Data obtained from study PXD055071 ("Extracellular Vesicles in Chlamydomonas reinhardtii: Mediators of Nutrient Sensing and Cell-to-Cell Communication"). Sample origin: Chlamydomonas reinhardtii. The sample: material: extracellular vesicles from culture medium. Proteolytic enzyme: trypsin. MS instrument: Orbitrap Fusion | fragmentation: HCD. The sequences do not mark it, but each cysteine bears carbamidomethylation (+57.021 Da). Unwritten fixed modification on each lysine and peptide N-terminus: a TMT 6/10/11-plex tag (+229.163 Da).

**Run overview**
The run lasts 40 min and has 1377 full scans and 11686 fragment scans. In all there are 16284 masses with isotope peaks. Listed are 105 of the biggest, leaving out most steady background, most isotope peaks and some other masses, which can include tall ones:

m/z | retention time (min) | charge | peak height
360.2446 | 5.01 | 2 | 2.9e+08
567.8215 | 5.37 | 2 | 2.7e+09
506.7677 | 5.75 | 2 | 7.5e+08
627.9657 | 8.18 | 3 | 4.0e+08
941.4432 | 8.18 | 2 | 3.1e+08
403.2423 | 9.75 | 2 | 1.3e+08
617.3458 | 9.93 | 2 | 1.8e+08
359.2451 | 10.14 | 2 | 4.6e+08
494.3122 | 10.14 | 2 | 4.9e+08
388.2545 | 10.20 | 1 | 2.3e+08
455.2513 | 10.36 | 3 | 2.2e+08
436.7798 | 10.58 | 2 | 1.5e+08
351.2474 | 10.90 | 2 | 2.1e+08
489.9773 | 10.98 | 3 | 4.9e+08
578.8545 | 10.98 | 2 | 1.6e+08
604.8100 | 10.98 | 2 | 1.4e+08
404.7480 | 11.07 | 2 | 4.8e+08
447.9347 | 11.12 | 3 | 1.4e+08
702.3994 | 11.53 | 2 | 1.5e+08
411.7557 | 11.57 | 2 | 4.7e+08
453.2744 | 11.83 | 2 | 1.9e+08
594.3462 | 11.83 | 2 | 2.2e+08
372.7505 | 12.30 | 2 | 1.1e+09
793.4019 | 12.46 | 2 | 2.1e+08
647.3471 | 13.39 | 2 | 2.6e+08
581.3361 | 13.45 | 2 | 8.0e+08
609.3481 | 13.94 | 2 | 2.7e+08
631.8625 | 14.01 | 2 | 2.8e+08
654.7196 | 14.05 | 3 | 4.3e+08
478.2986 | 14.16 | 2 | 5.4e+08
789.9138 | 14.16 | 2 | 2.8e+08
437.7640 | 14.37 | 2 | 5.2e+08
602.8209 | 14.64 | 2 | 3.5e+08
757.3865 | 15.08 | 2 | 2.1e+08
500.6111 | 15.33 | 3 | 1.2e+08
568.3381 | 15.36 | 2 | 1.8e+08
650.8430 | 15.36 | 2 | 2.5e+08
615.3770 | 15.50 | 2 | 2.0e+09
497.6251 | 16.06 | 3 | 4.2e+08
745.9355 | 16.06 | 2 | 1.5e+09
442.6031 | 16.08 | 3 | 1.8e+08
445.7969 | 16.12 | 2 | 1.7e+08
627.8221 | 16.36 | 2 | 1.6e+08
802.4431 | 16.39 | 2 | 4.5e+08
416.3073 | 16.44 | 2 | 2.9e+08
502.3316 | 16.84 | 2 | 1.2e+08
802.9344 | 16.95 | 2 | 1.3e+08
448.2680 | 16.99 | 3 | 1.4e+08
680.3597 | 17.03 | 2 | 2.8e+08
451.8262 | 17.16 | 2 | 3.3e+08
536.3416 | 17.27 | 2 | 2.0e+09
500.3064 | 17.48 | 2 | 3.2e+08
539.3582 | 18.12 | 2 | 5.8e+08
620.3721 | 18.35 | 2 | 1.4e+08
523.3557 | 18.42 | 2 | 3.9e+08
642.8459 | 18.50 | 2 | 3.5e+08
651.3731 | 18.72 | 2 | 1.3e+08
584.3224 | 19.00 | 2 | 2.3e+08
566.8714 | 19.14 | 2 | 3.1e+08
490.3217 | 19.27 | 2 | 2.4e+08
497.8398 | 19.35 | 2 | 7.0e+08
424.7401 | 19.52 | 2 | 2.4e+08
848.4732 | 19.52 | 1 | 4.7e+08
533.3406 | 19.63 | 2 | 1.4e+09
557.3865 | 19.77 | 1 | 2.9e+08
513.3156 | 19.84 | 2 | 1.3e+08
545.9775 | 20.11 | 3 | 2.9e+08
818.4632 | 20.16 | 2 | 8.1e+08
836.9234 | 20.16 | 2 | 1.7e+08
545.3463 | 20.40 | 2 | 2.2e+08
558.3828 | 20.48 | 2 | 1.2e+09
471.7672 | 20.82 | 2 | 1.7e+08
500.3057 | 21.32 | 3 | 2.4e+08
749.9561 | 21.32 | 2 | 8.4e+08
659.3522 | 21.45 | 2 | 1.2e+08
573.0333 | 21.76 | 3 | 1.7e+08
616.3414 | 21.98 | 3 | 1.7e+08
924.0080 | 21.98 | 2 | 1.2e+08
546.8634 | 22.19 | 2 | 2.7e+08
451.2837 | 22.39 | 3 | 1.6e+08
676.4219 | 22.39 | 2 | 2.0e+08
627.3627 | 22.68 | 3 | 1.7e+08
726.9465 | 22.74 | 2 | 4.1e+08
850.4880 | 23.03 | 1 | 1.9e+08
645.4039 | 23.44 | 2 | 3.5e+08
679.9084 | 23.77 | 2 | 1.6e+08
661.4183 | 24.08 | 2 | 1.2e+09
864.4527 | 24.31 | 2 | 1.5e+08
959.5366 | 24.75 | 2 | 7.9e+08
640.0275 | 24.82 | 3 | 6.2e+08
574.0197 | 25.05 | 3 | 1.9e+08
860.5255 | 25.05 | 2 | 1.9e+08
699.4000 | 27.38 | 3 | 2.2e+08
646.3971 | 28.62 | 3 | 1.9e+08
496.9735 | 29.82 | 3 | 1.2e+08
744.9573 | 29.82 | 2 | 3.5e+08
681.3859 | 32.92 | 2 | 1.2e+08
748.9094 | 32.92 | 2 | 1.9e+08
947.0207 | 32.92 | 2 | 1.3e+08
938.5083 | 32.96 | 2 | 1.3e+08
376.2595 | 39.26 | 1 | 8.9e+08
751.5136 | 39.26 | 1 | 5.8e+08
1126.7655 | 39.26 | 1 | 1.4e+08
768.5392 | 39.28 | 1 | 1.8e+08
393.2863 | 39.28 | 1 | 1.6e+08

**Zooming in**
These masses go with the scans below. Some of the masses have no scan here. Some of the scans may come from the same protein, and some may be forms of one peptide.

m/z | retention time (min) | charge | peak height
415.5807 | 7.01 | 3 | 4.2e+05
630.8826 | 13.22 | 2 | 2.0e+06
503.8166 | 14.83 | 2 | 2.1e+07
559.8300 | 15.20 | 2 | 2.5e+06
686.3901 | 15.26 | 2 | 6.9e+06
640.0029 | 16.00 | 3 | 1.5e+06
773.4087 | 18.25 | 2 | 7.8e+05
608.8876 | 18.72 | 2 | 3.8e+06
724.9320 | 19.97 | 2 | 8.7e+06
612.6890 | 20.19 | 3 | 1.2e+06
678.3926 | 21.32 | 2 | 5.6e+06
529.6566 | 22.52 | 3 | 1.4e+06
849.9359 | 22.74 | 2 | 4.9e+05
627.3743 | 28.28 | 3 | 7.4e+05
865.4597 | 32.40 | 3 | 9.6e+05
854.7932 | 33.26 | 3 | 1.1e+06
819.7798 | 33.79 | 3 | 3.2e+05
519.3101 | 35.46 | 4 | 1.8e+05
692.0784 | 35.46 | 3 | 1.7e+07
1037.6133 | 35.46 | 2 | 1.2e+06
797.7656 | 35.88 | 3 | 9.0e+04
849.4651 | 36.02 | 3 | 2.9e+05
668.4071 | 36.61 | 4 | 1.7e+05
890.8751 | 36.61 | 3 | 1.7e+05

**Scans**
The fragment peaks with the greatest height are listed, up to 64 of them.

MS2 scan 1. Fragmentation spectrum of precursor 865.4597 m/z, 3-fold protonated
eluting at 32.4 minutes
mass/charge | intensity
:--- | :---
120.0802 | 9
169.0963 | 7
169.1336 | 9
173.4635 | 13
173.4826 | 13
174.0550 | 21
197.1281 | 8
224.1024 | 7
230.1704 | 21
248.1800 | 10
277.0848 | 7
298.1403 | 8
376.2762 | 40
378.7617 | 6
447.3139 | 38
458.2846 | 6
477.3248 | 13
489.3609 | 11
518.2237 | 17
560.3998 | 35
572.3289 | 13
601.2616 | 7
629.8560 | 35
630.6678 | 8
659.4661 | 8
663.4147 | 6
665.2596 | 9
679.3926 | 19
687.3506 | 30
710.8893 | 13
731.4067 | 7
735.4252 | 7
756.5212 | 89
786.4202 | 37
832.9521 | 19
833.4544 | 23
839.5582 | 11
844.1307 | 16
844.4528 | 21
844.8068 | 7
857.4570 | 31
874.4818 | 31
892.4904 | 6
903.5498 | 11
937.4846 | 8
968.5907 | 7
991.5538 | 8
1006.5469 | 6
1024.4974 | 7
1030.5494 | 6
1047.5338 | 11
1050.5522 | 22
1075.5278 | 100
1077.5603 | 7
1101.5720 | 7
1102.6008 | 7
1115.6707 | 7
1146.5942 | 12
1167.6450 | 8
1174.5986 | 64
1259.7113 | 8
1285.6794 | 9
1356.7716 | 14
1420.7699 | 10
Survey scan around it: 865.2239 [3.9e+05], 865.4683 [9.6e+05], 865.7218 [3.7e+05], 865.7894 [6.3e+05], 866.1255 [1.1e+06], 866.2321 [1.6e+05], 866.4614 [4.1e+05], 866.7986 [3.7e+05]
Assignments: 120.08 = imm F | 169.13 = VP-CO internal | 197.13 = VP internal | 230.17 = tag ion | 277.08 = EM[Oxidation] internal | 376.28 = y1 | 378.76 = y5^2+ | 447.31 = y2 | 518.22 = PGSFE internal | 560.40 = y3 | 572.33 = b3 | 659.47 = y4 | 665.26 = PGSFEM[Oxidation] internal | 687.35 = b4 | 710.89 = y11^2+ | 756.52 = y5 | 786.42 = b5 | 839.56 = y6-CH4SO | 844.13 = prec-CH4SO^3+ | 857.46 = b6 | 903.55 = y6 | 1047.53 = a7 | 1075.53 = b7 | 1115.67 = y8-CH4SO | 1146.59 = a8 | 1174.60 = b8 | 1356.77 = y11-CH4SO | 1420.77 = y11
Interpretation: ENVDVAW[Dioxidation]VPGSFEM[Oxidation]PVIAK, good; else ENVDVAW[Dioxidation]VP[Oxidation]GSFEMPVIAK, speculative
Positional isomers that this scan does not fully resolve.
From: 6,7-dimethyl-8-ribityllumazine synthase (CHLRE_02g088850v5, A8I8Z1)

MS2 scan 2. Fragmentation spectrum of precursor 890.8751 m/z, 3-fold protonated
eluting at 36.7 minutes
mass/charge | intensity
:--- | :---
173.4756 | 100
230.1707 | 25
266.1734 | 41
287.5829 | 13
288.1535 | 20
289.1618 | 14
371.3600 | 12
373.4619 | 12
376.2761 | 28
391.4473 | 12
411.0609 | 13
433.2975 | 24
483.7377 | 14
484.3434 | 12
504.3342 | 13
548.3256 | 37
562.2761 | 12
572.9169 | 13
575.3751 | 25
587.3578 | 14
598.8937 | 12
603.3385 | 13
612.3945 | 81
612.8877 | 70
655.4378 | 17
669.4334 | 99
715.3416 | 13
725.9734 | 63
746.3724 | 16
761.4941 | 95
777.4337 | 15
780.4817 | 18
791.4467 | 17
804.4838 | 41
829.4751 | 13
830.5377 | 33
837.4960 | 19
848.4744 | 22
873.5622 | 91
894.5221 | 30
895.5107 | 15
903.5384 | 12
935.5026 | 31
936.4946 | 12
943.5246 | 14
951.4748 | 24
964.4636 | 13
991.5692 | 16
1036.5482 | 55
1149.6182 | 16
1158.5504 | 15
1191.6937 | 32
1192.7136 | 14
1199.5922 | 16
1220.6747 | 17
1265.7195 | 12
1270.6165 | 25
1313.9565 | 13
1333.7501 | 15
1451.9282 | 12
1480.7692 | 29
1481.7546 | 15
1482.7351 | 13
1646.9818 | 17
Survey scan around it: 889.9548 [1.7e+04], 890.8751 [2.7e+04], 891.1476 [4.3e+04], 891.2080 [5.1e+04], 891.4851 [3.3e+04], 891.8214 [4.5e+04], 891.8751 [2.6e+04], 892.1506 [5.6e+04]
Assignments: 230.17 = tag ion | 376.28 = y1 | 484.34 = b5^2+ | 504.33 = y3 | 575.38 = y4 | 612.89 = b7^2+ | 669.43 = b8^2+ | 725.97 = b9^2+ | 761.49 = b10^2+ | 791.45 = y6 | 848.47 = y7 | 935.50 = y8 | 1036.55 = y9 | 1149.62 = y10 | 1220.67 = y11 | 1333.75 = y12
Interpretation: AKPLVEQLIAITSGTDAGAK, firm
From: Plastid lipid-associated protein/fibrillin conserved domain-containing protein (CHLRE_07g325736v5, A0A2K3DJF7)

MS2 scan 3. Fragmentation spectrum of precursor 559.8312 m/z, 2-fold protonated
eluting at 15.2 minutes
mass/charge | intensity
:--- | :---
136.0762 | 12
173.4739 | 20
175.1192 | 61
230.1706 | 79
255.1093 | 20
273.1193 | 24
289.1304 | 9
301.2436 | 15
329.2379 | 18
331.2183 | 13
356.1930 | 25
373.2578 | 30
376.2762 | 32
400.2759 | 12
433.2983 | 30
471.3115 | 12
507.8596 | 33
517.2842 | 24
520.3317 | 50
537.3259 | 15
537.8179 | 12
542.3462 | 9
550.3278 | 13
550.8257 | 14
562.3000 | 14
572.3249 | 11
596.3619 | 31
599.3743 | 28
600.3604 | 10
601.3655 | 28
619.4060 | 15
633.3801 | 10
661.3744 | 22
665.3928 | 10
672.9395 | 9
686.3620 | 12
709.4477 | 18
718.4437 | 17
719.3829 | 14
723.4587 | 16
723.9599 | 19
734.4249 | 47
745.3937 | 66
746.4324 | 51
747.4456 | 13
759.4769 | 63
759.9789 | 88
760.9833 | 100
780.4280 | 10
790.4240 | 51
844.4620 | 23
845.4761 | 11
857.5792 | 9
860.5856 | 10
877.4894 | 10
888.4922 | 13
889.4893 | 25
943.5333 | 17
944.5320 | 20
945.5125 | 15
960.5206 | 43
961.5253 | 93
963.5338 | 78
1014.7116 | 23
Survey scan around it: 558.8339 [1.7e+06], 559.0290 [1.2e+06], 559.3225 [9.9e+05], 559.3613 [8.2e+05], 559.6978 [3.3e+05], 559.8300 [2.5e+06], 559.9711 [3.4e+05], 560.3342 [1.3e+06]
Assignments: 175.12 = y1 | 230.17 = tag ion | 301.24 = a1 | 329.24 = b1 | 356.19 = y3-NH3 | 400.28 = b2 | 471.31 = b3 | 542.35 = b4 | 550.83 = prec-H2O^2+ | 599.37 = b5 | 718.44 = a6 | 719.38 = y7 | 746.43 = b6 | 790.42 = y8 | 944.53 = b8
Interpretation: VAAAGFPTR, firm
From: Myosin motor domain-containing protein (CHLRE_09g416250v5, A0A2K3DG07)

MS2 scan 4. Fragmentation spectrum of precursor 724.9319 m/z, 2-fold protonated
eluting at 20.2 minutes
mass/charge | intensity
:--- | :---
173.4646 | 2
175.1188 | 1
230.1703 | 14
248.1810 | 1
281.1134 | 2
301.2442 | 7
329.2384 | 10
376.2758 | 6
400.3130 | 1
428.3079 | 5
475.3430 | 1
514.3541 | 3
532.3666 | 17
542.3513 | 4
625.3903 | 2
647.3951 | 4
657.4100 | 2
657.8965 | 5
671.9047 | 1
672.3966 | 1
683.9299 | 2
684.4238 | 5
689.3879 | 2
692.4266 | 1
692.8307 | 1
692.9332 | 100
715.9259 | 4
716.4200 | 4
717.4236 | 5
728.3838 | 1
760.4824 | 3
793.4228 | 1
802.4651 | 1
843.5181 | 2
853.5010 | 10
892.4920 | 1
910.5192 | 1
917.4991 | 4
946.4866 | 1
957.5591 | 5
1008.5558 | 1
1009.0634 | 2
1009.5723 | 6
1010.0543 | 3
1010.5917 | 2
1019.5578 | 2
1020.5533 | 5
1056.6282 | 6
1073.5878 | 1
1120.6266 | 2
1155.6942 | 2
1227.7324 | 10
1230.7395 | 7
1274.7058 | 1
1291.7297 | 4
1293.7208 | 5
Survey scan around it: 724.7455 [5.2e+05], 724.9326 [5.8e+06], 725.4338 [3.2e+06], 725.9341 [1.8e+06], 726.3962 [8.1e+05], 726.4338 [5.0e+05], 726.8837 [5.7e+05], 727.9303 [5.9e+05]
Assignments: 230.17 = tag ion | 301.24 = a1 | 329.24 = b1 | 376.28 = y1 | 400.31 = a2 | 428.31 = b2 | 475.34 = y2 | 514.35 = a3 | 532.37 = y3 | 542.35 = b3 | 625.39 = b4-CH4SO | 647.40 = y4 | 689.39 = b4 | 692.93 = prec-CH4SO^2+ | 715.93 = prec-H2O^2+ | 716.42 = prec-NH3^2+ | 760.48 = y5 | 802.47 = b5 | 843.52 = y6-CH4SO | 853.50 = b6-CH4SO | 910.52 = b7-CH4SO | 917.50 = b6 | 957.56 = y7-CH4SO | 1056.63 = y8-CH4SO | 1073.59 = b8 | 1120.63 = y8
Interpretation: VVNM[Oxidation]LDGVK, firm
From: Large ribosomal subunit protein uL6 alpha-beta domain-containing protein (CHLRE_12g494050v5, A8JDP4)

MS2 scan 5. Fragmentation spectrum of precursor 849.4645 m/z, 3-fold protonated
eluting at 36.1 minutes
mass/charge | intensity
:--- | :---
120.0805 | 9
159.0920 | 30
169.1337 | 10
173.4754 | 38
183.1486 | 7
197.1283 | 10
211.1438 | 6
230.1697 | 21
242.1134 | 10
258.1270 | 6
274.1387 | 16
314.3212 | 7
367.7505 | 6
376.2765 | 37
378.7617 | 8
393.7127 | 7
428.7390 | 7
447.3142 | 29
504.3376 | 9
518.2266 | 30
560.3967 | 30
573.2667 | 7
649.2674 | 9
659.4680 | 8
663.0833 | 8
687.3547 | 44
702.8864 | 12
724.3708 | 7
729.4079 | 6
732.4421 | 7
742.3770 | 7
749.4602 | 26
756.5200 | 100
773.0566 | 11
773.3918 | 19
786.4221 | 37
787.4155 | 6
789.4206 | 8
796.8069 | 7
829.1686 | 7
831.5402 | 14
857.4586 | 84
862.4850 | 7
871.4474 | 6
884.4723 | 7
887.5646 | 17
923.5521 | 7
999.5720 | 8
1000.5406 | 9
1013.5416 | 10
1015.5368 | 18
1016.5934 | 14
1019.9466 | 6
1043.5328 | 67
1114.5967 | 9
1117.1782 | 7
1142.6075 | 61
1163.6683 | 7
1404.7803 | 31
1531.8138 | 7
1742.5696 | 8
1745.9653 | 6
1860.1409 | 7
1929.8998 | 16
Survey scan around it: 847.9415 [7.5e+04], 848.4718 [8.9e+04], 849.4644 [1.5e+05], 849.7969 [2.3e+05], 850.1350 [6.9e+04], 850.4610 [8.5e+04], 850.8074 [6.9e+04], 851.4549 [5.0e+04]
Relative to scan 1, this peptide measures about 47.99 Da lighter. Shared peaks include that scan's b5, b6, y1, y2, y3, y4, y5 and y5^2+.
Assignments: 120.08 = imm F | 159.09 = imm W | 169.13 = VP-CO internal | 197.13 = VP internal | 230.17 = tag ion | 242.11 = PGS internal | 376.28 = y1 | 378.76 = y5^2+ | 447.31 = y2 | 518.23 = PGSFE internal | 560.40 = y3 | 649.27 = PGSFEM internal | 659.47 = y4 | 687.35 = b4 | 702.89 = y11^2+ | 756.52 = y5 | 786.42 = b5 | 857.46 = b6 | 887.56 = y6 | 999.57 = y7-NH3 | 1015.54 = a7 | 1016.59 = y7 | 1043.53 = b7 | 1142.61 = b8 | 1163.67 = y8 | 1404.78 = y11
Interpretation: ENVDVAWVPGSFEMPVIAK, firm
From: 6,7-dimethyl-8-ribityllumazine synthase (CHLRE_02g088850v5, A8I8Z1)

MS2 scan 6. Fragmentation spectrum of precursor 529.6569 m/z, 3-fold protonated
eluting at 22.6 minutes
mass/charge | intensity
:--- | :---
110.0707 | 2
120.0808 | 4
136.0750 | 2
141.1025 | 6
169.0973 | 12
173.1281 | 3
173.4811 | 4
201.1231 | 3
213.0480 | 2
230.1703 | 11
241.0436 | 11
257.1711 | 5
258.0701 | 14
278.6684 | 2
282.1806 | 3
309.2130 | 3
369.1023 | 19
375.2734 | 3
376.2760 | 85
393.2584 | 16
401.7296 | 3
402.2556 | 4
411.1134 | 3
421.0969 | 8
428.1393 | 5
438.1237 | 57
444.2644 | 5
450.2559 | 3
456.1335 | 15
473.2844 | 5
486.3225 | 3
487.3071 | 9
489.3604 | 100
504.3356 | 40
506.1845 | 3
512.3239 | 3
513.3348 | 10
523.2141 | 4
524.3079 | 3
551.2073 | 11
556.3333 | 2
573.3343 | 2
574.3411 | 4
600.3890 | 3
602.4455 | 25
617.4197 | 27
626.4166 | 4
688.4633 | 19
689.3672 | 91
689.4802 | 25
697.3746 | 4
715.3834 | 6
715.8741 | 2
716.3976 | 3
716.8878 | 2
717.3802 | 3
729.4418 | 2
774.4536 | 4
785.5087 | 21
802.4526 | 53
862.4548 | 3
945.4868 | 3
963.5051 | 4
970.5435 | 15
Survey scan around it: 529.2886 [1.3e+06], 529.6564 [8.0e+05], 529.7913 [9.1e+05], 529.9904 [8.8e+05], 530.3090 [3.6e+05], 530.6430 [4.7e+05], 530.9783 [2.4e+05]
Assignments: 141.10 = PA-CO internal | 169.10 = PA internal | 230.17 = tag ion | 282.18 = LPA internal | 309.21 = y3^2+ | 376.28 = y1 | 393.26 = y5^2+ | 402.26 = b2 | 486.32 = y2-H2O | 487.31 = y2-NH3 | 504.34 = y2 | 556.33 = b4-H2O | 574.34 = b4 | 600.39 = y3-NH3 | 617.42 = y3 | 688.46 = y4 | 689.37 = b5 | 774.45 = a6 | 785.51 = y5 | 802.45 = b6 | 970.54 = b8
Interpretation: TAATDLPALQK, firm
From: WSC domain-containing protein (CHLRE_12g491952v5, A0A2K3D216)

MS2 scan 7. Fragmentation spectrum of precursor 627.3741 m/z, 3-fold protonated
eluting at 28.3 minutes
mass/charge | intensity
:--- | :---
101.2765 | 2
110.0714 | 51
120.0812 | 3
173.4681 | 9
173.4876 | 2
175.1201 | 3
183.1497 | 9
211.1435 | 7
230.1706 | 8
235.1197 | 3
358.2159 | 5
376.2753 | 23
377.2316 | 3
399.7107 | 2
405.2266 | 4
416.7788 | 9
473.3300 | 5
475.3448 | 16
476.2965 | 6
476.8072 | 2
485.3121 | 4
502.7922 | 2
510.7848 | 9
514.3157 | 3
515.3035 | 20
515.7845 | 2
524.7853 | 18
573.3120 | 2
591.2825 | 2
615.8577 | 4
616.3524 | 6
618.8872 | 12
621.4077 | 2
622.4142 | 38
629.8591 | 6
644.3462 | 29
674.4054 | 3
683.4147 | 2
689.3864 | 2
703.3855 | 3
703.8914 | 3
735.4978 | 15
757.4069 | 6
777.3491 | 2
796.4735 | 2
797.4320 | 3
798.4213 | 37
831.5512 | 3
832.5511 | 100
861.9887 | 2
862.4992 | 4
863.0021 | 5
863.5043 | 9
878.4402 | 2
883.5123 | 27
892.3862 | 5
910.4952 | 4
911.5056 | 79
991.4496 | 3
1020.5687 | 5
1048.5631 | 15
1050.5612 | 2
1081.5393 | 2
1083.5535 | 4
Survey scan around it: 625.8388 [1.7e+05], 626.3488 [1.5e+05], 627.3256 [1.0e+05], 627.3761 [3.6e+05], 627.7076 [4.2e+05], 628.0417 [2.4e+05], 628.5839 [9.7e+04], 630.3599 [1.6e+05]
Assignments: 110.07 = imm H | 120.08 = imm F | 183.15 = PL-CO internal | 211.14 = PL internal | 230.17 = tag ion | 235.12 = HP internal | 358.22 = PLF internal | 376.28 = y1 | 405.23 = PGLH internal | 416.78 = y5^2+ | 475.34 = y2 | 485.31 = y6^2+ | 515.30 = b3 | 515.78 = b8-H2O^2+ | 524.79 = b8^2+ | 573.31 = b9^2+ | 616.35 = a4 | 618.89 = y9^2+ | 622.41 = y3 | 629.86 = b10^2+ | 644.35 = b4 | 674.41 = y10-H2O^2+ | 683.41 = y10^2+ | 703.39 = b11^2+ | 703.89 = b11^2+ isotope | 735.50 = y4 | 798.42 = b6 | 832.55 = y5 | 883.51 = a7 | 911.51 = b7 | 1020.57 = a8 | 1048.56 = b8
Interpretation: GLDEPGLHPLFVK, firm
From: MI domain-containing protein (CHLRE_09g415800v5, A0A2K3DG12)

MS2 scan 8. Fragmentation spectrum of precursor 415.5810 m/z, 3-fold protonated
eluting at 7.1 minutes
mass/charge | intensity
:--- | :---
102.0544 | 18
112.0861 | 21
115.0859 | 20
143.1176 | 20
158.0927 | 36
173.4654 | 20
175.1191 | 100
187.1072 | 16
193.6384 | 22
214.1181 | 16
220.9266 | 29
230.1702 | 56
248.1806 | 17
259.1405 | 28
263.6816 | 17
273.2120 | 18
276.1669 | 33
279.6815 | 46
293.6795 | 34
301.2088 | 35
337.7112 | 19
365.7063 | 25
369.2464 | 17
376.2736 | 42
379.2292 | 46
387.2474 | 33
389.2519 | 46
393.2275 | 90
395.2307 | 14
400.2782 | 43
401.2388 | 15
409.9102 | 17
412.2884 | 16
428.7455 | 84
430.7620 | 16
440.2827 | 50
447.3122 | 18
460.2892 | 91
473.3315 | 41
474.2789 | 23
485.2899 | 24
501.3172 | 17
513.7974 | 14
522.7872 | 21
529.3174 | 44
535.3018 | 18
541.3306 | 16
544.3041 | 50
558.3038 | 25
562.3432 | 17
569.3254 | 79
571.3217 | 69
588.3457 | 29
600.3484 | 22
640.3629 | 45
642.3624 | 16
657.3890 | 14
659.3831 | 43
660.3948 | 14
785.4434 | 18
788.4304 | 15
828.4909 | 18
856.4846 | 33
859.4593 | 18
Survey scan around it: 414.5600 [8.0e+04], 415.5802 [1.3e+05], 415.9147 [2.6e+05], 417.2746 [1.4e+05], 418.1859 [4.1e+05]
Assignments: 102.05 = imm E | 112.09 = imm R-NH3 | 158.09 = y1-NH3 | 175.12 = y1 | 193.64 = b1^2+ | 230.17 = tag ion | 259.14 = y2-NH3 | 276.17 = y2 | 293.68 = b3^2+ | 389.25 = y3 | 393.23 = b5^2+ | 409.91 = prec-NH3^3+ | 428.75 = b6^2+ | 440.28 = b2-NH3 | 460.29 = y4 | 485.29 = b7^2+ | 569.33 = b3-NH3 | 571.32 = y5-NH3 | 588.35 = y5 | 640.36 = b4-NH3 | 642.36 = y6-NH3 | 657.39 = b4 | 659.38 = y6 | 785.44 = b5 | 788.43 = y7 | 828.49 = a6 | 856.48 = b6 | 859.46 = y8
Interpretation: RAEAQALTR, firm
From: WSC domain-containing protein (CHLRE_12g491952v5, A0A2K3D216)

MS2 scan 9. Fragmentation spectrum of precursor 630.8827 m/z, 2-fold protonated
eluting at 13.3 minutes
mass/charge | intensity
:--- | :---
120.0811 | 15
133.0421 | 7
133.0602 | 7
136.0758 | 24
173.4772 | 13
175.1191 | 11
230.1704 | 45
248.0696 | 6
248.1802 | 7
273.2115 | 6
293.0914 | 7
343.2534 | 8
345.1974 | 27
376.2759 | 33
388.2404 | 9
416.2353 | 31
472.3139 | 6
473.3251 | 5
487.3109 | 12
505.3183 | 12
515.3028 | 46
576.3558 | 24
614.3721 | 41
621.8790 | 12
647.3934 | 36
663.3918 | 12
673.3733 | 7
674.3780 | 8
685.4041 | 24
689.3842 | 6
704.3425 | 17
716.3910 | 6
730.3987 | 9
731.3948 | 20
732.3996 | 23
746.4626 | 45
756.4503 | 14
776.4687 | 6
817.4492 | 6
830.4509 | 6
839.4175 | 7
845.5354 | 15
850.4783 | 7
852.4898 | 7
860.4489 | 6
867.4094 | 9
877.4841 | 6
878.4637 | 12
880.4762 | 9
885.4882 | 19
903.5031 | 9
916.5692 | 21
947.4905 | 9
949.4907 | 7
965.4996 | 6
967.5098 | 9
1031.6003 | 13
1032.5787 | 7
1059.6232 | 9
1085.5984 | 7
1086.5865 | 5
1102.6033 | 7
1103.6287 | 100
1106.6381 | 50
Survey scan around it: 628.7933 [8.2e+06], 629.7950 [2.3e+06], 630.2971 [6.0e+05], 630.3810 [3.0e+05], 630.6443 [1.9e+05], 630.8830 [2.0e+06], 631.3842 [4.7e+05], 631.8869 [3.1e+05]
Assignments: 230.17 = tag ion | 345.20 = b1 | 376.28 = y1 | 388.24 = a2 | 416.24 = b2 | 487.31 = a3 | 505.32 = y2 | 515.30 = b3 | 576.36 = y3 | 614.37 = b4 | 621.88 = prec-H2O^2+ | 647.39 = y4 | 685.40 = b5 | 746.46 = y5 | 756.45 = b6 | 845.54 = y6 | 885.49 = b7 | 916.57 = y7
Interpretation: DAVVAAEK, firm
From: Plastid lipid-associated protein/fibrillin conserved domain-containing protein (CHLRE_07g325736v5, A0A2K3DJF7)

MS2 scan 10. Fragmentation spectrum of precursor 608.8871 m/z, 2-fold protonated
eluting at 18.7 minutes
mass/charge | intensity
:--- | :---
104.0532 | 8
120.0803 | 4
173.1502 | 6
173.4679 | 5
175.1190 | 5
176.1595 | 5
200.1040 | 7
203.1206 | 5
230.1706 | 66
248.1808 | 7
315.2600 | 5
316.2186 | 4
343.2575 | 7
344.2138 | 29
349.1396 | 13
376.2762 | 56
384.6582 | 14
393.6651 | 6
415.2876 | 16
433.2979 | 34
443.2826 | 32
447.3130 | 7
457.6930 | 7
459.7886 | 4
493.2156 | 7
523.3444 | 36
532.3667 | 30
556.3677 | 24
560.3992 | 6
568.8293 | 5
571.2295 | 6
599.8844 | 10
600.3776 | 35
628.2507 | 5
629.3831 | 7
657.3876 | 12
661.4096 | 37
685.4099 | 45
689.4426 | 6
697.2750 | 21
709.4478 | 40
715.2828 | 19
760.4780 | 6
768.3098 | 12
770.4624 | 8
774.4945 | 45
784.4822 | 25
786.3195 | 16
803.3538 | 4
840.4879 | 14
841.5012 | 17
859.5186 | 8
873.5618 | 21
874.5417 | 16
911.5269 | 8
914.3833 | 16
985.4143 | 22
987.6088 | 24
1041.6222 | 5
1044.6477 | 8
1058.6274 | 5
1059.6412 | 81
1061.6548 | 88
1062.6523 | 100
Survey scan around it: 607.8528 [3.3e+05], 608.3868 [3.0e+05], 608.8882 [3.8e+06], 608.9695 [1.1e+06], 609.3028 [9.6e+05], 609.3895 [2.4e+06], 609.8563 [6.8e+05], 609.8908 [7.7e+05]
Assignments: 230.17 = tag ion | 316.22 = a1 | 344.21 = b1 | 376.28 = y1 | 415.29 = a2 | 433.30 = y2 | 443.28 = b2 | 532.37 = y3 | 556.37 = b3 | 599.88 = prec-H2O^2+ | 600.38 = prec-NH3^2+ | 661.41 = y4 | 685.41 = b4 | 774.49 = y5 | 784.48 = b5 | 841.50 = b6 | 873.56 = y6
Interpretation: NVLEVGK, good
From: Kinesin-like protein (FLA8, A7LGV1)

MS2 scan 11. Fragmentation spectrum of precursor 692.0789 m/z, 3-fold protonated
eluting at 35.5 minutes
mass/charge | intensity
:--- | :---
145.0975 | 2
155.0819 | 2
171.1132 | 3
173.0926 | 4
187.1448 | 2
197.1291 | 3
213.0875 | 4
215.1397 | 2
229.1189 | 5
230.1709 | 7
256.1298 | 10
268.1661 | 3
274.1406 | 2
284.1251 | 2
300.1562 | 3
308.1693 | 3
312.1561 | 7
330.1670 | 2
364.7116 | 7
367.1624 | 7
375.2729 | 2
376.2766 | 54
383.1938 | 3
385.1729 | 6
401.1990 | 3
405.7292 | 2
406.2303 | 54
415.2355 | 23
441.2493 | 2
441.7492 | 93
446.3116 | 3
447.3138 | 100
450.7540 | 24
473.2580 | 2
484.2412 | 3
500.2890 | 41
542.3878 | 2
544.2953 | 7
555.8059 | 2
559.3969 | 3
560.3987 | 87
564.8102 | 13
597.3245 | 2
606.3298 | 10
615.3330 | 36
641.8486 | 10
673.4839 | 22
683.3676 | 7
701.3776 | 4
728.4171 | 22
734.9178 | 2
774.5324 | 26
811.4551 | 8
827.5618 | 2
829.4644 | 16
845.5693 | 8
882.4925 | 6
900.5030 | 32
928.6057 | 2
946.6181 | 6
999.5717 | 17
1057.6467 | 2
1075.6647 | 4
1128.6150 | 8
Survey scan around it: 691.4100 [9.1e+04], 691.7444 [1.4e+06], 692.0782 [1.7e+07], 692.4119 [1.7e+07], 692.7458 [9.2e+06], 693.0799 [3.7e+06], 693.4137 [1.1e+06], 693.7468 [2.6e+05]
Assignments: 145.10 = TA-CO internal | 155.08 = TA-H2O internal | 171.11 = AV internal | 173.09 = TA internal | 187.14 = LT-CO internal | 197.13 = LT-H2O internal | 215.14 = LT internal | 229.12 = VE internal | 230.17 = tag ion | 256.13 = TAT-H2O internal | 274.14 = TAT internal | 300.16 = AVE internal | 312.16 = VET-H2O internal | 330.17 = VET internal | 376.28 = y1 | 447.31 = y2 | 473.26 = b3 | 542.39 = y3-H2O | 544.30 = b4 | 560.40 = y3 | 597.32 = b5-H2O | 615.33 = b5 | 673.48 = y4 | 728.42 = b6 | 774.53 = y5 | 811.46 = b7-H2O | 827.56 = y6-H2O | 829.46 = b7 | 845.57 = y6 | 882.49 = b8-H2O | 900.50 = b8 | 928.61 = y7-H2O | 946.62 = y7 | 999.57 = b9 | 1057.65 = y8-H2O | 1075.66 = y8 | 1128.62 = b10
Interpretation: GGEAALTAVETATLLAK, firm
From: 6,7-dimethyl-8-ribityllumazine synthase (CHLRE_02g088850v5, A8I8Z1)

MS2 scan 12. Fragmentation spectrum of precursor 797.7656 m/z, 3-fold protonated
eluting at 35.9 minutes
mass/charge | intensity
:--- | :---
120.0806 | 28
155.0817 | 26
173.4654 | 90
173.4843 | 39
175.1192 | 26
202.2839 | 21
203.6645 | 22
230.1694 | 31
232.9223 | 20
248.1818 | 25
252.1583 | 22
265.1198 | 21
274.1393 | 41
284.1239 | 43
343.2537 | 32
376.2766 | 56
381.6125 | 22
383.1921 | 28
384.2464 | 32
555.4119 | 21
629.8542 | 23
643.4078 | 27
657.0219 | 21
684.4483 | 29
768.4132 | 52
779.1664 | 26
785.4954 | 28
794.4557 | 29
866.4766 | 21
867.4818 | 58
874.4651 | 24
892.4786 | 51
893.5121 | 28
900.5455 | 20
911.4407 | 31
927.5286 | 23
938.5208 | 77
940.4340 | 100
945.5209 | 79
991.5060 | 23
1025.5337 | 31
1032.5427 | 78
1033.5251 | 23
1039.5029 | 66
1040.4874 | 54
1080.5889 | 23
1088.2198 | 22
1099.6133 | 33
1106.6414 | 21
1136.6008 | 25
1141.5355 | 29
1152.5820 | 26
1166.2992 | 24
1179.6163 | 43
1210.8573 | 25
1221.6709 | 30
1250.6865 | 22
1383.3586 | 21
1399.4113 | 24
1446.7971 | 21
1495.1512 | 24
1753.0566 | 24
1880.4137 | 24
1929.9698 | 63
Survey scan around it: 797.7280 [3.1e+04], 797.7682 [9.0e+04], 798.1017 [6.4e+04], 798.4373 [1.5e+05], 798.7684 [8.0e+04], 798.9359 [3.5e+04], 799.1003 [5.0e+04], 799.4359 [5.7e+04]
Assignments: 120.08 = imm F | 175.12 = y1 | 230.17 = tag ion | 555.41 = b3 | 684.45 = b4 | 785.50 = b5 | 874.47 = y8 | 927.53 = b6-H2O | 945.52 = b6 | 1032.54 = y10 | 1099.61 = b8 | 1179.62 = y11 | 1446.80 = b11
Interpretation: VLLETCPGLFSADEATGLLR, good
From: DNA-directed RNA polymerases I and III subunit RPAC1 (CHLRE_07g313302v5, A0A2K3DII1)

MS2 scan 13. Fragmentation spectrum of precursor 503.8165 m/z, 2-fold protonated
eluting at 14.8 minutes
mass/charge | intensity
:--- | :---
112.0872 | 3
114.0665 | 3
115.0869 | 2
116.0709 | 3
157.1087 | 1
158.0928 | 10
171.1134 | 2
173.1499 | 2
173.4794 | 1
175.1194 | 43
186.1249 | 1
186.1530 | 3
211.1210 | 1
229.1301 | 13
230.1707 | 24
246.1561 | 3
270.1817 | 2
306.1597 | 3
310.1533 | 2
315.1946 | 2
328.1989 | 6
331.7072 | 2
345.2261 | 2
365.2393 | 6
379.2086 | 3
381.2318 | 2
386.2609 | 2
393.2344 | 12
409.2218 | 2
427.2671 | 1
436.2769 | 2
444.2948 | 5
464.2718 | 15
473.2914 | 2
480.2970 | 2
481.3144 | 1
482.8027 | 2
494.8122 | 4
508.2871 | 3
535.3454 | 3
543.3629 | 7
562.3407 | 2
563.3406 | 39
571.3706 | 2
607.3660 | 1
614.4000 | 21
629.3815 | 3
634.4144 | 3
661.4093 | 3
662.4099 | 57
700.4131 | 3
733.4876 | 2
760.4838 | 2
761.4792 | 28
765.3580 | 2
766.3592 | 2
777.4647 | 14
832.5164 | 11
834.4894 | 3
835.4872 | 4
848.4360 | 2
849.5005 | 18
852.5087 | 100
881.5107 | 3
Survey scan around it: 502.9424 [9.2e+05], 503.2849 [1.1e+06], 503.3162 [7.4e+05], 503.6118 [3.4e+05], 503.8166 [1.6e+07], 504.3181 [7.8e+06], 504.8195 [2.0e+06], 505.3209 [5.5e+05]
Assignments: 112.09 = imm R-NH3 | 157.11 = y1-H2O | 158.09 = y1-NH3 | 171.11 = AV internal | 175.12 = y1 | 229.13 = y2-NH3 | 230.17 = tag ion | 246.16 = y2 | 270.18 = AVV internal | 328.20 = y3-NH3 | 345.23 = y3 | 365.24 = a1 | 393.23 = b1 | 427.27 = y4-NH3 | 436.28 = a2 | 444.29 = y4 | 464.27 = b2 | 494.81 = prec-H2O^2+ | 535.35 = a3 | 543.36 = y5 | 563.34 = b3 | 614.40 = y6 | 634.41 = a4 | 662.41 = b4 | 733.49 = a5 | 761.48 = b5 | 832.52 = b6
Interpretation: YAVVVAR, firm
From: 6,7-dimethyl-8-ribityllumazine synthase (CHLRE_02g088850v5, A8I8Z1)

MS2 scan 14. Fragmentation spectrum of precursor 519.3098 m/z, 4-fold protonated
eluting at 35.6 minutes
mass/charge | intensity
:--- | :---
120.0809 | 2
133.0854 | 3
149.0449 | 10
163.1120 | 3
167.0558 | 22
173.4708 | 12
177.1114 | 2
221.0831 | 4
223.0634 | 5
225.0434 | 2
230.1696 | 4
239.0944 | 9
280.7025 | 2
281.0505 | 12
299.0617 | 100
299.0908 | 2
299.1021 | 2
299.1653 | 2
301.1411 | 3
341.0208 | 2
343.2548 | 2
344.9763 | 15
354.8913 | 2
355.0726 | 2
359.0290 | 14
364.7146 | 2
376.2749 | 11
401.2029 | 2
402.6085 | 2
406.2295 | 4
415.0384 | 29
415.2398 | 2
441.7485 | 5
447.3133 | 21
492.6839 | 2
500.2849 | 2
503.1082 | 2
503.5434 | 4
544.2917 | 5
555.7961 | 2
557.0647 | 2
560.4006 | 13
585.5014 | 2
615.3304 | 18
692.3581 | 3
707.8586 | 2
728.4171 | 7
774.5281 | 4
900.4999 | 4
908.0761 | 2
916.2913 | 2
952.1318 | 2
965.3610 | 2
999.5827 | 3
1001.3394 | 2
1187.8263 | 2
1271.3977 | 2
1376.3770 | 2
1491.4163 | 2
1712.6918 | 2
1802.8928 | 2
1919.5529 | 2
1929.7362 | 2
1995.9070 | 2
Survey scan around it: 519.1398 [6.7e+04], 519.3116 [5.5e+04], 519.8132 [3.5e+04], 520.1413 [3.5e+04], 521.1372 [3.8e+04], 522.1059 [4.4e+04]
Same neutral mass as scan 11, at another charge and at about the same time. The peaks in common include scan 11's b5, b6, b8, b9, y1, y2, y3 and y5.
Assignments: 230.17 = tag ion | 280.70 = y3^2+ | 376.27 = y1 | 401.20 = TAVE internal | 447.31 = y2 | 544.29 = b4 | 560.40 = y3 | 615.33 = b5 | 728.42 = b6 | 774.53 = y5 | 900.50 = b8 | 999.58 = b9
Interpretation: GGEAALTAVETATLLAK, firm
From: 6,7-dimethyl-8-ribityllumazine synthase (CHLRE_02g088850v5, A8I8Z1)

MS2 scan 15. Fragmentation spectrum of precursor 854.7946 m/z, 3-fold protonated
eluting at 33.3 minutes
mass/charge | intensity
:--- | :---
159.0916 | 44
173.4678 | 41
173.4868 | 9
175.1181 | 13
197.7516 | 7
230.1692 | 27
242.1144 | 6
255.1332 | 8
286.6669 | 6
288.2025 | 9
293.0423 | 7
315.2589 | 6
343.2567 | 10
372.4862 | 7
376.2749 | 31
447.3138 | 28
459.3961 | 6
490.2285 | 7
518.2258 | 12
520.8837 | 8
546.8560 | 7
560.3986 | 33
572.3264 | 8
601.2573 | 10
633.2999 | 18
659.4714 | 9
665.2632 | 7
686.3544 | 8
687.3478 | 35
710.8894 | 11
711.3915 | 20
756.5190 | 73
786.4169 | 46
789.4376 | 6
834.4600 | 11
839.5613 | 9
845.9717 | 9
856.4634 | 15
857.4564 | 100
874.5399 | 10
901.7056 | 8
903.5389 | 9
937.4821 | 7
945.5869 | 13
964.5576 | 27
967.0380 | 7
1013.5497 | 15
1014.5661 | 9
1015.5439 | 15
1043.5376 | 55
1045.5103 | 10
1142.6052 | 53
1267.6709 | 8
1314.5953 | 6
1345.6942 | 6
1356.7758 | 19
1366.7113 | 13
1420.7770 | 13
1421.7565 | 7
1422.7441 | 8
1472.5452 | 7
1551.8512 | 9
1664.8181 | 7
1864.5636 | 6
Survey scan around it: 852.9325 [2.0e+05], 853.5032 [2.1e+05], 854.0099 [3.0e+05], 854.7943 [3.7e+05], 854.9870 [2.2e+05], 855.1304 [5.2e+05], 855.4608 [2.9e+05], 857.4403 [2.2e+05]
Relative to scan 5, this peptide measures about 15.99 Da heavier. Shared peaks include that scan's b6, b7, b8, y1, y2, y3, y4 and y5. Moved by the same mass, divided by the ion's charge: scan 5's y11 to 1420.78, y11^2+ to 710.89.
Assignments: 159.09 = imm W | 230.17 = tag ion | 242.11 = PGS internal | 376.27 = y1 | 447.31 = y2 | 518.23 = PGSFE internal | 560.40 = y3 | 572.33 = b3 | 659.47 = y4 | 665.26 = PGSFEM[Oxidation] internal | 687.35 = b4 | 710.89 = y11^2+ | 756.52 = y5 | 786.42 = b5 | 839.56 = y6-CH4SO | 857.46 = b6 | 1015.54 = a7 | 1043.54 = b7 | 1142.61 = b8 | 1356.78 = y11-CH4SO | 1420.78 = y11
Interpretation: ENVDVAWVPGSFEM[Oxidation]PVIAK, firm
From: 6,7-dimethyl-8-ribityllumazine synthase (CHLRE_02g088850v5, A8I8Z1)

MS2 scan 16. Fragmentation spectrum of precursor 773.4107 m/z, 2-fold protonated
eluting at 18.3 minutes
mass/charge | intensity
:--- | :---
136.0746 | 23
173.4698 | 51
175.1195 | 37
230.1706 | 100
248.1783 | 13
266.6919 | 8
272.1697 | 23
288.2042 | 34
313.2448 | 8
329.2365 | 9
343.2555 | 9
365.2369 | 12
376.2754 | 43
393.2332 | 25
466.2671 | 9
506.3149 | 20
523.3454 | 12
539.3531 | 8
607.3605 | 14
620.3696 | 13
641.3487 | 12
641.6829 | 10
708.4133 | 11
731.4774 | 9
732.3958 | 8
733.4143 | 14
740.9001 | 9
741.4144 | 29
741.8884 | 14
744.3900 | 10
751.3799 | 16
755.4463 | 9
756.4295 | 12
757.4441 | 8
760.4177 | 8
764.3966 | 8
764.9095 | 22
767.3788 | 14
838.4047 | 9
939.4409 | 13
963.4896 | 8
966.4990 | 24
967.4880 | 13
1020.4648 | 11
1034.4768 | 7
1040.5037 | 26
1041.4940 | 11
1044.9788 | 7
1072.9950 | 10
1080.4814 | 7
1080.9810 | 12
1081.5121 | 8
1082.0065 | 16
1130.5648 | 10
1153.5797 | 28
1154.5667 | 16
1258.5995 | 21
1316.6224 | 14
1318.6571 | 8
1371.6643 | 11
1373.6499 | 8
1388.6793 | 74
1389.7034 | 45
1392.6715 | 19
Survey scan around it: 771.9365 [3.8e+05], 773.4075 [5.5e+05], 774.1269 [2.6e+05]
Assignments: 136.07 = imm Y | 175.12 = y1 | 230.17 = tag ion | 288.20 = y2 | 365.24 = a1 | 393.23 = b1 | 506.31 = b2 | 607.36 = b3 | 708.41 = b4 | 751.38 = y6 | 764.40 = prec-H2O^2+ | 764.91 = prec-NH3^2+ | 838.40 = y7 | 939.44 = y8 | 966.50 = b7 | 1040.50 = y9 | 1153.58 = y10 | 1258.60 = b9
Interpretation: YITTSGNYEIR, firm
From: Uncharacterized protein (CHLRE_06g262250v5, A8HXA2)

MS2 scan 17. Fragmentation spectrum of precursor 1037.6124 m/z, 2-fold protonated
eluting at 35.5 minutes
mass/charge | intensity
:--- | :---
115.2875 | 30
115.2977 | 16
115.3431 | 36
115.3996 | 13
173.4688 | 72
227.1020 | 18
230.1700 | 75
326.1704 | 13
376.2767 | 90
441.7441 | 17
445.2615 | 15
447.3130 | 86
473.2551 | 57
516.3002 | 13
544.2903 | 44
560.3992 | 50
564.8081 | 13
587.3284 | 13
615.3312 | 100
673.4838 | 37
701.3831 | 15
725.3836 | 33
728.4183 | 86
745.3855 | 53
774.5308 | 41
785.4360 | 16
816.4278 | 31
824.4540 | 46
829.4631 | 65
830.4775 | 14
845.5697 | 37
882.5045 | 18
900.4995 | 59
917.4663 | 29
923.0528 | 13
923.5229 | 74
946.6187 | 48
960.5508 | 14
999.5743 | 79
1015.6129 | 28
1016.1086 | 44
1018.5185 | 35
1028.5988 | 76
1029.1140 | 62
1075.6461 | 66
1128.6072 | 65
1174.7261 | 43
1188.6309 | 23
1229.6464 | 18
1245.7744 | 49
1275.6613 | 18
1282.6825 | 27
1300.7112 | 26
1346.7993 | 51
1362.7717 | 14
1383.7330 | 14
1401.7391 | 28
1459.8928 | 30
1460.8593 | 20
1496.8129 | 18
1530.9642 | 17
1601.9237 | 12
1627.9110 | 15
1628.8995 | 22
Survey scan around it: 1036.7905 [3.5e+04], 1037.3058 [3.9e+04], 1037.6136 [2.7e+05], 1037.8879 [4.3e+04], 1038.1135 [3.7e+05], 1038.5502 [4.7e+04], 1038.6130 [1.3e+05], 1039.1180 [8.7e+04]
Same neutral mass as scan 14, in a different charge state and at about the same time. Shared peaks include that scan's b5, b6, b8, b9, y1, y2, y3 and y5.
Assignments: 230.17 = tag ion | 376.28 = y1 | 445.26 = a3 | 447.31 = y2 | 473.26 = b3 | 516.30 = a4 | 544.29 = b4 | 560.40 = y3 | 615.33 = b5 | 673.48 = y4 | 728.42 = b6 | 774.53 = y5 | 829.46 = b7 | 845.57 = y6 | 882.50 = b8-H2O | 900.50 = b8 | 946.62 = y7 | 999.57 = b9 | 1028.60 = prec-H2O^2+ | 1029.11 = prec-NH3^2+ | 1075.65 = y8 | 1128.61 = b10 | 1174.73 = y9 | 1229.65 = b11 | 1245.77 = y10 | 1282.68 = b12-H2O | 1300.71 = b12 | 1346.80 = y11 | 1383.73 = b13-H2O | 1401.74 = b13 | 1459.89 = y12 | 1496.81 = b14-H2O | 1627.91 = b15
Interpretation: GGEAALTAVETATLLAK, firm
From: 6,7-dimethyl-8-ribityllumazine synthase (CHLRE_02g088850v5, A8I8Z1)

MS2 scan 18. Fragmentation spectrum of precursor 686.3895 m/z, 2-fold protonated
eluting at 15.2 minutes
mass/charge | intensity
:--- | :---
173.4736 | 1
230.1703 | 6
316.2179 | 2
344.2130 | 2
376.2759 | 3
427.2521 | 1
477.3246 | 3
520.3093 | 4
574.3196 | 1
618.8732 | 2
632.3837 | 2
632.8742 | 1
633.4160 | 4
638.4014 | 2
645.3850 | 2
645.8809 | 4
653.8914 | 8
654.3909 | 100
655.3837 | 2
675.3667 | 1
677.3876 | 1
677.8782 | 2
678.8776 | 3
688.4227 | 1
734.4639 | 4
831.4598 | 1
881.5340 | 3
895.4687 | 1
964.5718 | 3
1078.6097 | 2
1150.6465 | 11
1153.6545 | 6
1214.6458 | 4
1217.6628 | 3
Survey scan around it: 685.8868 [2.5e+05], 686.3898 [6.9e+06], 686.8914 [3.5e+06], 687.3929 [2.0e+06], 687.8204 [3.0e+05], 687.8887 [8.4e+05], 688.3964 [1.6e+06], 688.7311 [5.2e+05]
Assignments: 230.17 = tag ion | 316.22 = a1 | 344.21 = b1 | 376.28 = y1 | 427.25 = b2-CH4SO | 477.32 = y2 | 574.32 = b3-CH4SO | 633.42 = y4 | 654.39 = prec-CH4SO^2+ | 675.37 = b4-CH4SO | 677.39 = prec-H2O^2+ | 677.88 = prec-NH3^2+ | 734.46 = y5 | 831.46 = b6-CH4SO | 881.53 = y6 | 964.57 = y7-CH4SO
Interpretation: NM[Oxidation]FTGVTK, good
From: Large ribosomal subunit protein uL6 alpha-beta domain-containing protein (CHLRE_12g494050v5, A8JDP4)

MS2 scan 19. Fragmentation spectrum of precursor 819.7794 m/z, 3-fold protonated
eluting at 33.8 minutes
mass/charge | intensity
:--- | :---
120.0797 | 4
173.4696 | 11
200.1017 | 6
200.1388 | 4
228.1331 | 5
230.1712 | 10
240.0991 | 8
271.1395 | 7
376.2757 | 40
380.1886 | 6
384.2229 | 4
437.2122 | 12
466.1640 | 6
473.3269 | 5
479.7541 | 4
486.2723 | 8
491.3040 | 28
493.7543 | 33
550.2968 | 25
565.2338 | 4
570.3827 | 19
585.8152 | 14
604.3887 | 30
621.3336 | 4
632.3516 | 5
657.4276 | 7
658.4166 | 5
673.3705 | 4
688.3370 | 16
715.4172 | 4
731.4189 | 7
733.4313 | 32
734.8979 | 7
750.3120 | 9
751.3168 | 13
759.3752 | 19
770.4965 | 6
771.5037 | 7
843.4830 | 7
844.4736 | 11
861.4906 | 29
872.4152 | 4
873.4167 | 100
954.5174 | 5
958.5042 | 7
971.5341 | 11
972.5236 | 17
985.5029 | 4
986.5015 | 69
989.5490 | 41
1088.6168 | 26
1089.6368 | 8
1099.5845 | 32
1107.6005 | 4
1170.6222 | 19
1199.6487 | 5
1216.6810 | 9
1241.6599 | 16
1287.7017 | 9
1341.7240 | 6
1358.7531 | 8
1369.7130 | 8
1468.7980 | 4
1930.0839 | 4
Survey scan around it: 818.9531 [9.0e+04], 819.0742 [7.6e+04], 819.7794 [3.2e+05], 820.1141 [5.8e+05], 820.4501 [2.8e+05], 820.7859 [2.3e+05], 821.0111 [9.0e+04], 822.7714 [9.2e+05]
Assignments: 200.10 = AQ internal | 200.14 = NI-CO internal | 228.13 = NI internal | 230.17 = tag ion | 271.14 = AAQ internal | 376.28 = y1 | 384.22 = IAAQ internal | 486.27 = y6-H2O^2+ | 491.30 = y2 | 604.39 = y3 | 688.34 = b4 | 715.42 = y4-H2O | 733.43 = y4 | 759.38 = b5 | 843.48 = y5-H2O | 861.49 = y5 | 873.42 = b6 | 958.50 = a7 | 971.53 = y6-H2O | 972.52 = y6-NH3 | 986.50 = b7 | 989.55 = y6 | 1088.62 = y7 | 1099.58 = b8 | 1170.62 = b9 | 1199.65 = y8-NH3 | 1216.68 = y8 | 1241.66 = b10 | 1341.72 = y10-NH3 | 1358.75 = y10 | 1369.71 = b11 | 1468.80 = b12
Interpretation: EAEEANIIAAQVQQELDK, firm
From: Dynein-1-beta heavy chain, flagellar inner arm I1 complex (DHC10, Q9MBF8)

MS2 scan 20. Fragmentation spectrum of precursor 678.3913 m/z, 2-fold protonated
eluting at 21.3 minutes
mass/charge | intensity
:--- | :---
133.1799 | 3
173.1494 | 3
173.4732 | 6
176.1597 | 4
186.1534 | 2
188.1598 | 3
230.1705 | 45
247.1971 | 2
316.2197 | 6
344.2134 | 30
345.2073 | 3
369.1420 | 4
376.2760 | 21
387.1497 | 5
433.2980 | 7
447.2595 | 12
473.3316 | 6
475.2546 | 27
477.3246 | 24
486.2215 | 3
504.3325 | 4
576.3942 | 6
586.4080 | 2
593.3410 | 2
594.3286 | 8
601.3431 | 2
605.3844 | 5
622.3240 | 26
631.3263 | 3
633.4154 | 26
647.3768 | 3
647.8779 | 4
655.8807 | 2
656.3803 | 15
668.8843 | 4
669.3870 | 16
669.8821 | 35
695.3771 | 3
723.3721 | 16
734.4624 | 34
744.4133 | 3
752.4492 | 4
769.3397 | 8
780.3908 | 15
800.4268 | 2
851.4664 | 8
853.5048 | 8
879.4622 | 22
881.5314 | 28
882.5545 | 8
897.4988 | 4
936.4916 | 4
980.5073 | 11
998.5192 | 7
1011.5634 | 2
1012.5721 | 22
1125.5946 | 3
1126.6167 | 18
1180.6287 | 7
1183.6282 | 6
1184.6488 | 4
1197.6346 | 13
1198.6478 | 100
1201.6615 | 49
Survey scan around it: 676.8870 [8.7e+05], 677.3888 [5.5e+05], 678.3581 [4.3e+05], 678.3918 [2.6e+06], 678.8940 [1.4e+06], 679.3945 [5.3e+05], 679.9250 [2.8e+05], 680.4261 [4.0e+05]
Against scan 18, the neutral mass is about 16.00 Da lighter. Shared peaks include scan 18's b1, y1, y2, y4, y5 and y6.
Assignments: 230.17 = tag ion | 316.22 = a1 | 344.21 = b1 | 376.28 = y1 | 447.26 = a2 | 475.25 = b2 | 477.32 = y2 | 576.39 = y3 | 594.33 = a3 | 622.32 = b3 | 633.42 = y4 | 669.39 = prec-H2O^2+ | 669.88 = prec-NH3^2+ | 695.38 = a4 | 723.37 = b4 | 734.46 = y5 | 780.39 = b5 | 851.47 = a6 | 879.46 = b6 | 881.53 = y6 | 980.51 = b7 | 1012.57 = y7
Interpretation: NMFTGVTK, firm
From: Large ribosomal subunit protein uL6 alpha-beta domain-containing protein (CHLRE_12g494050v5, A8JDP4)

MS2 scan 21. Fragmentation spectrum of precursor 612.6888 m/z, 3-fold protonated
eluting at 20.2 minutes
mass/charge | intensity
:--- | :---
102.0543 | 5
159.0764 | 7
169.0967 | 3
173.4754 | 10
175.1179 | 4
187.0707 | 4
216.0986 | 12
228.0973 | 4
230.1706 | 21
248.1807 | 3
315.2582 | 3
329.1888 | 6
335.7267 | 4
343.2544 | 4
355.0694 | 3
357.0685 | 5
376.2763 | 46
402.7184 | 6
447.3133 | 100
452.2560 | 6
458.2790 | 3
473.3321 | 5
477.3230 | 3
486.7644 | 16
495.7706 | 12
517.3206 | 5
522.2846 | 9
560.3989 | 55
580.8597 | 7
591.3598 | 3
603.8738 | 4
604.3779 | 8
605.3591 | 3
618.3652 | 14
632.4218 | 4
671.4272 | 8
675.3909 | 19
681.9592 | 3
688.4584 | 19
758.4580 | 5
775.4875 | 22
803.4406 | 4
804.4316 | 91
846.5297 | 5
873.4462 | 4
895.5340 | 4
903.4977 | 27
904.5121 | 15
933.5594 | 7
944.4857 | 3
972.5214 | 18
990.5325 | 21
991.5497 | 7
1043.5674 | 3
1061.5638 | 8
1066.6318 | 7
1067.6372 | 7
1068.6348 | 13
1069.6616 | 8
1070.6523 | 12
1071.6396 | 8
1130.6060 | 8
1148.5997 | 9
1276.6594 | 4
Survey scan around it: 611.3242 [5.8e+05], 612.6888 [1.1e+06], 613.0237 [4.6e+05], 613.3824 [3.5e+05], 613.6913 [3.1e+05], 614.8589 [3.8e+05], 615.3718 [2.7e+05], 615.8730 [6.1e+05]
Assignments: 102.05 = imm E | 159.08 = TG internal | 187.07 = GE internal | 216.10 = SQ internal | 230.17 = tag ion | 315.26 = a1 | 343.25 = b1 | 376.28 = y1 | 447.31 = y2 | 458.28 = y7-H2O^2+ | 517.32 = b3 | 560.40 = y3 | 618.37 = b4 | 671.43 = y4-NH3 | 675.39 = b5 | 688.46 = y4 | 758.46 = y5-NH3 | 775.49 = y5 | 804.43 = b6 | 846.53 = y6 | 903.50 = b7 | 933.56 = y7 | 972.52 = b8-H2O | 990.53 = b8 | 1043.57 = b9-H2O | 1061.56 = b9 | 1148.60 = b10 | 1276.66 = b11
Interpretation: LSSTGEVSASQLAK, firm
From: MI domain-containing protein (CHLRE_09g415800v5, A0A2K3DG12)

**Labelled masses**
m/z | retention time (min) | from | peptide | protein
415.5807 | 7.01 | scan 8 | RAEAQALTR | WSC domain-containing protein (A0A2K3D216)
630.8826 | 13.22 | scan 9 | DAVVAAEK | Plastid lipid-associated protein/fibrillin conserved domain-containing protein (A0A2K3DJF7)
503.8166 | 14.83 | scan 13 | YAVVVAR | 6,7-dimethyl-8-ribityllumazine synthase (A8I8Z1)
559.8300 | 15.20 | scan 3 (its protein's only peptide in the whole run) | VAAAGFPTR | Myosin motor domain-containing protein (A0A2K3DG07) (rests on one peptide)
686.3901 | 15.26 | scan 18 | NM[Oxidation]FTGVTK | Large ribosomal subunit protein uL6 alpha-beta domain-containing protein (A8JDP4)
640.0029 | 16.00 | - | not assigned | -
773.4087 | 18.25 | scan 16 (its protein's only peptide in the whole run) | YITTSGNYEIR | Uncharacterized protein (A8HXA2) (rests on one peptide)
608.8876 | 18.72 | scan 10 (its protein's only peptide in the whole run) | NVLEVGK | FLA8 (rests on one peptide)
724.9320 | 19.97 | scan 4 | VVNM[Oxidation]LDGVK | Large ribosomal subunit protein uL6 alpha-beta domain-containing protein (A8JDP4)
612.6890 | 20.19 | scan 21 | LSSTGEVSASQLAK | MI domain-containing protein (A0A2K3DG12)
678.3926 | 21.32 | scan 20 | NMFTGVTK | Large ribosomal subunit protein uL6 alpha-beta domain-containing protein (A8JDP4)
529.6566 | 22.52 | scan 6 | TAATDLPALQK | WSC domain-containing protein (A0A2K3D216)
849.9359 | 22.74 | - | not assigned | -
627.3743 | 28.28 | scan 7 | GLDEPGLHPLFVK | MI domain-containing protein (A0A2K3DG12)
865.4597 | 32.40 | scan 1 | ENVDVAW[Dioxidation]VPGSFEM[Oxidation]PVIAK (site uncertain) | 6,7-dimethyl-8-ribityllumazine synthase (A8I8Z1)
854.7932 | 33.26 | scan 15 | ENVDVAWVPGSFEM[Oxidation]PVIAK | 6,7-dimethyl-8-ribityllumazine synthase (A8I8Z1)
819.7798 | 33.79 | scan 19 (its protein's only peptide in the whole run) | EAEEANIIAAQVQQELDK | DHC10 (rests on one peptide)
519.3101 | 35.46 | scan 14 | GGEAALTAVETATLLAK | 6,7-dimethyl-8-ribityllumazine synthase (A8I8Z1)
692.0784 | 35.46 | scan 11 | GGEAALTAVETATLLAK | 6,7-dimethyl-8-ribityllumazine synthase (A8I8Z1)
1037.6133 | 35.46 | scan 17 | GGEAALTAVETATLLAK | 6,7-dimethyl-8-ribityllumazine synthase (A8I8Z1)
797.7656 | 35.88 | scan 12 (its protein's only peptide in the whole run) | VLLETCPGLFSADEATGLLR | DNA-directed RNA polymerases I and III subunit RPAC1 (A0A2K3DII1) (rests on one peptide)
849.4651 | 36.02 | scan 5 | ENVDVAWVPGSFEMPVIAK | 6,7-dimethyl-8-ribityllumazine synthase (A8I8Z1)
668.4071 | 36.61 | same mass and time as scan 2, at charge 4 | AKPLVEQLIAITSGTDAGAK | Plastid lipid-associated protein/fibrillin conserved domain-containing protein (A0A2K3DJF7)
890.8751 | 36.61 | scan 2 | AKPLVEQLIAITSGTDAGAK | Plastid lipid-associated protein/fibrillin conserved domain-containing protein (A0A2K3DJF7)

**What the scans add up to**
- Scans 1, 5, 11, 13, 14, 15 and 17: 3 peptides of 6,7-dimethyl-8-ribityllumazine synthase (CHLRE_02g088850v5, A8I8Z1). These scans cover residues 78-84, 109-127 and 199-215 of its 224 residues.
- Scans 2 and 9: 2 peptides of Plastid lipid-associated protein/fibrillin conserved domain-containing protein (CHLRE_07g325736v5, A0A2K3DJF7). These scans cover residues 68-87 and 507-514 of its 530 residues.
- Scans 4, 18 and 20: 2 peptides of Large ribosomal subunit protein uL6 alpha-beta domain-containing protein (CHLRE_12g494050v5, A8JDP4). These scans cover residues 80-87 and 126-134 of its 191 residues.
- Scans 6 and 8: 2 peptides of WSC domain-containing protein (CHLRE_12g491952v5, A0A2K3D216). These scans cover residues 2356-2375 of its 2674 residues.
- Scans 7 and 21: 2 peptides of MI domain-containing protein (CHLRE_09g415800v5, A0A2K3DG12). These scans cover residues 346-359 and 487-499 of its 760 residues.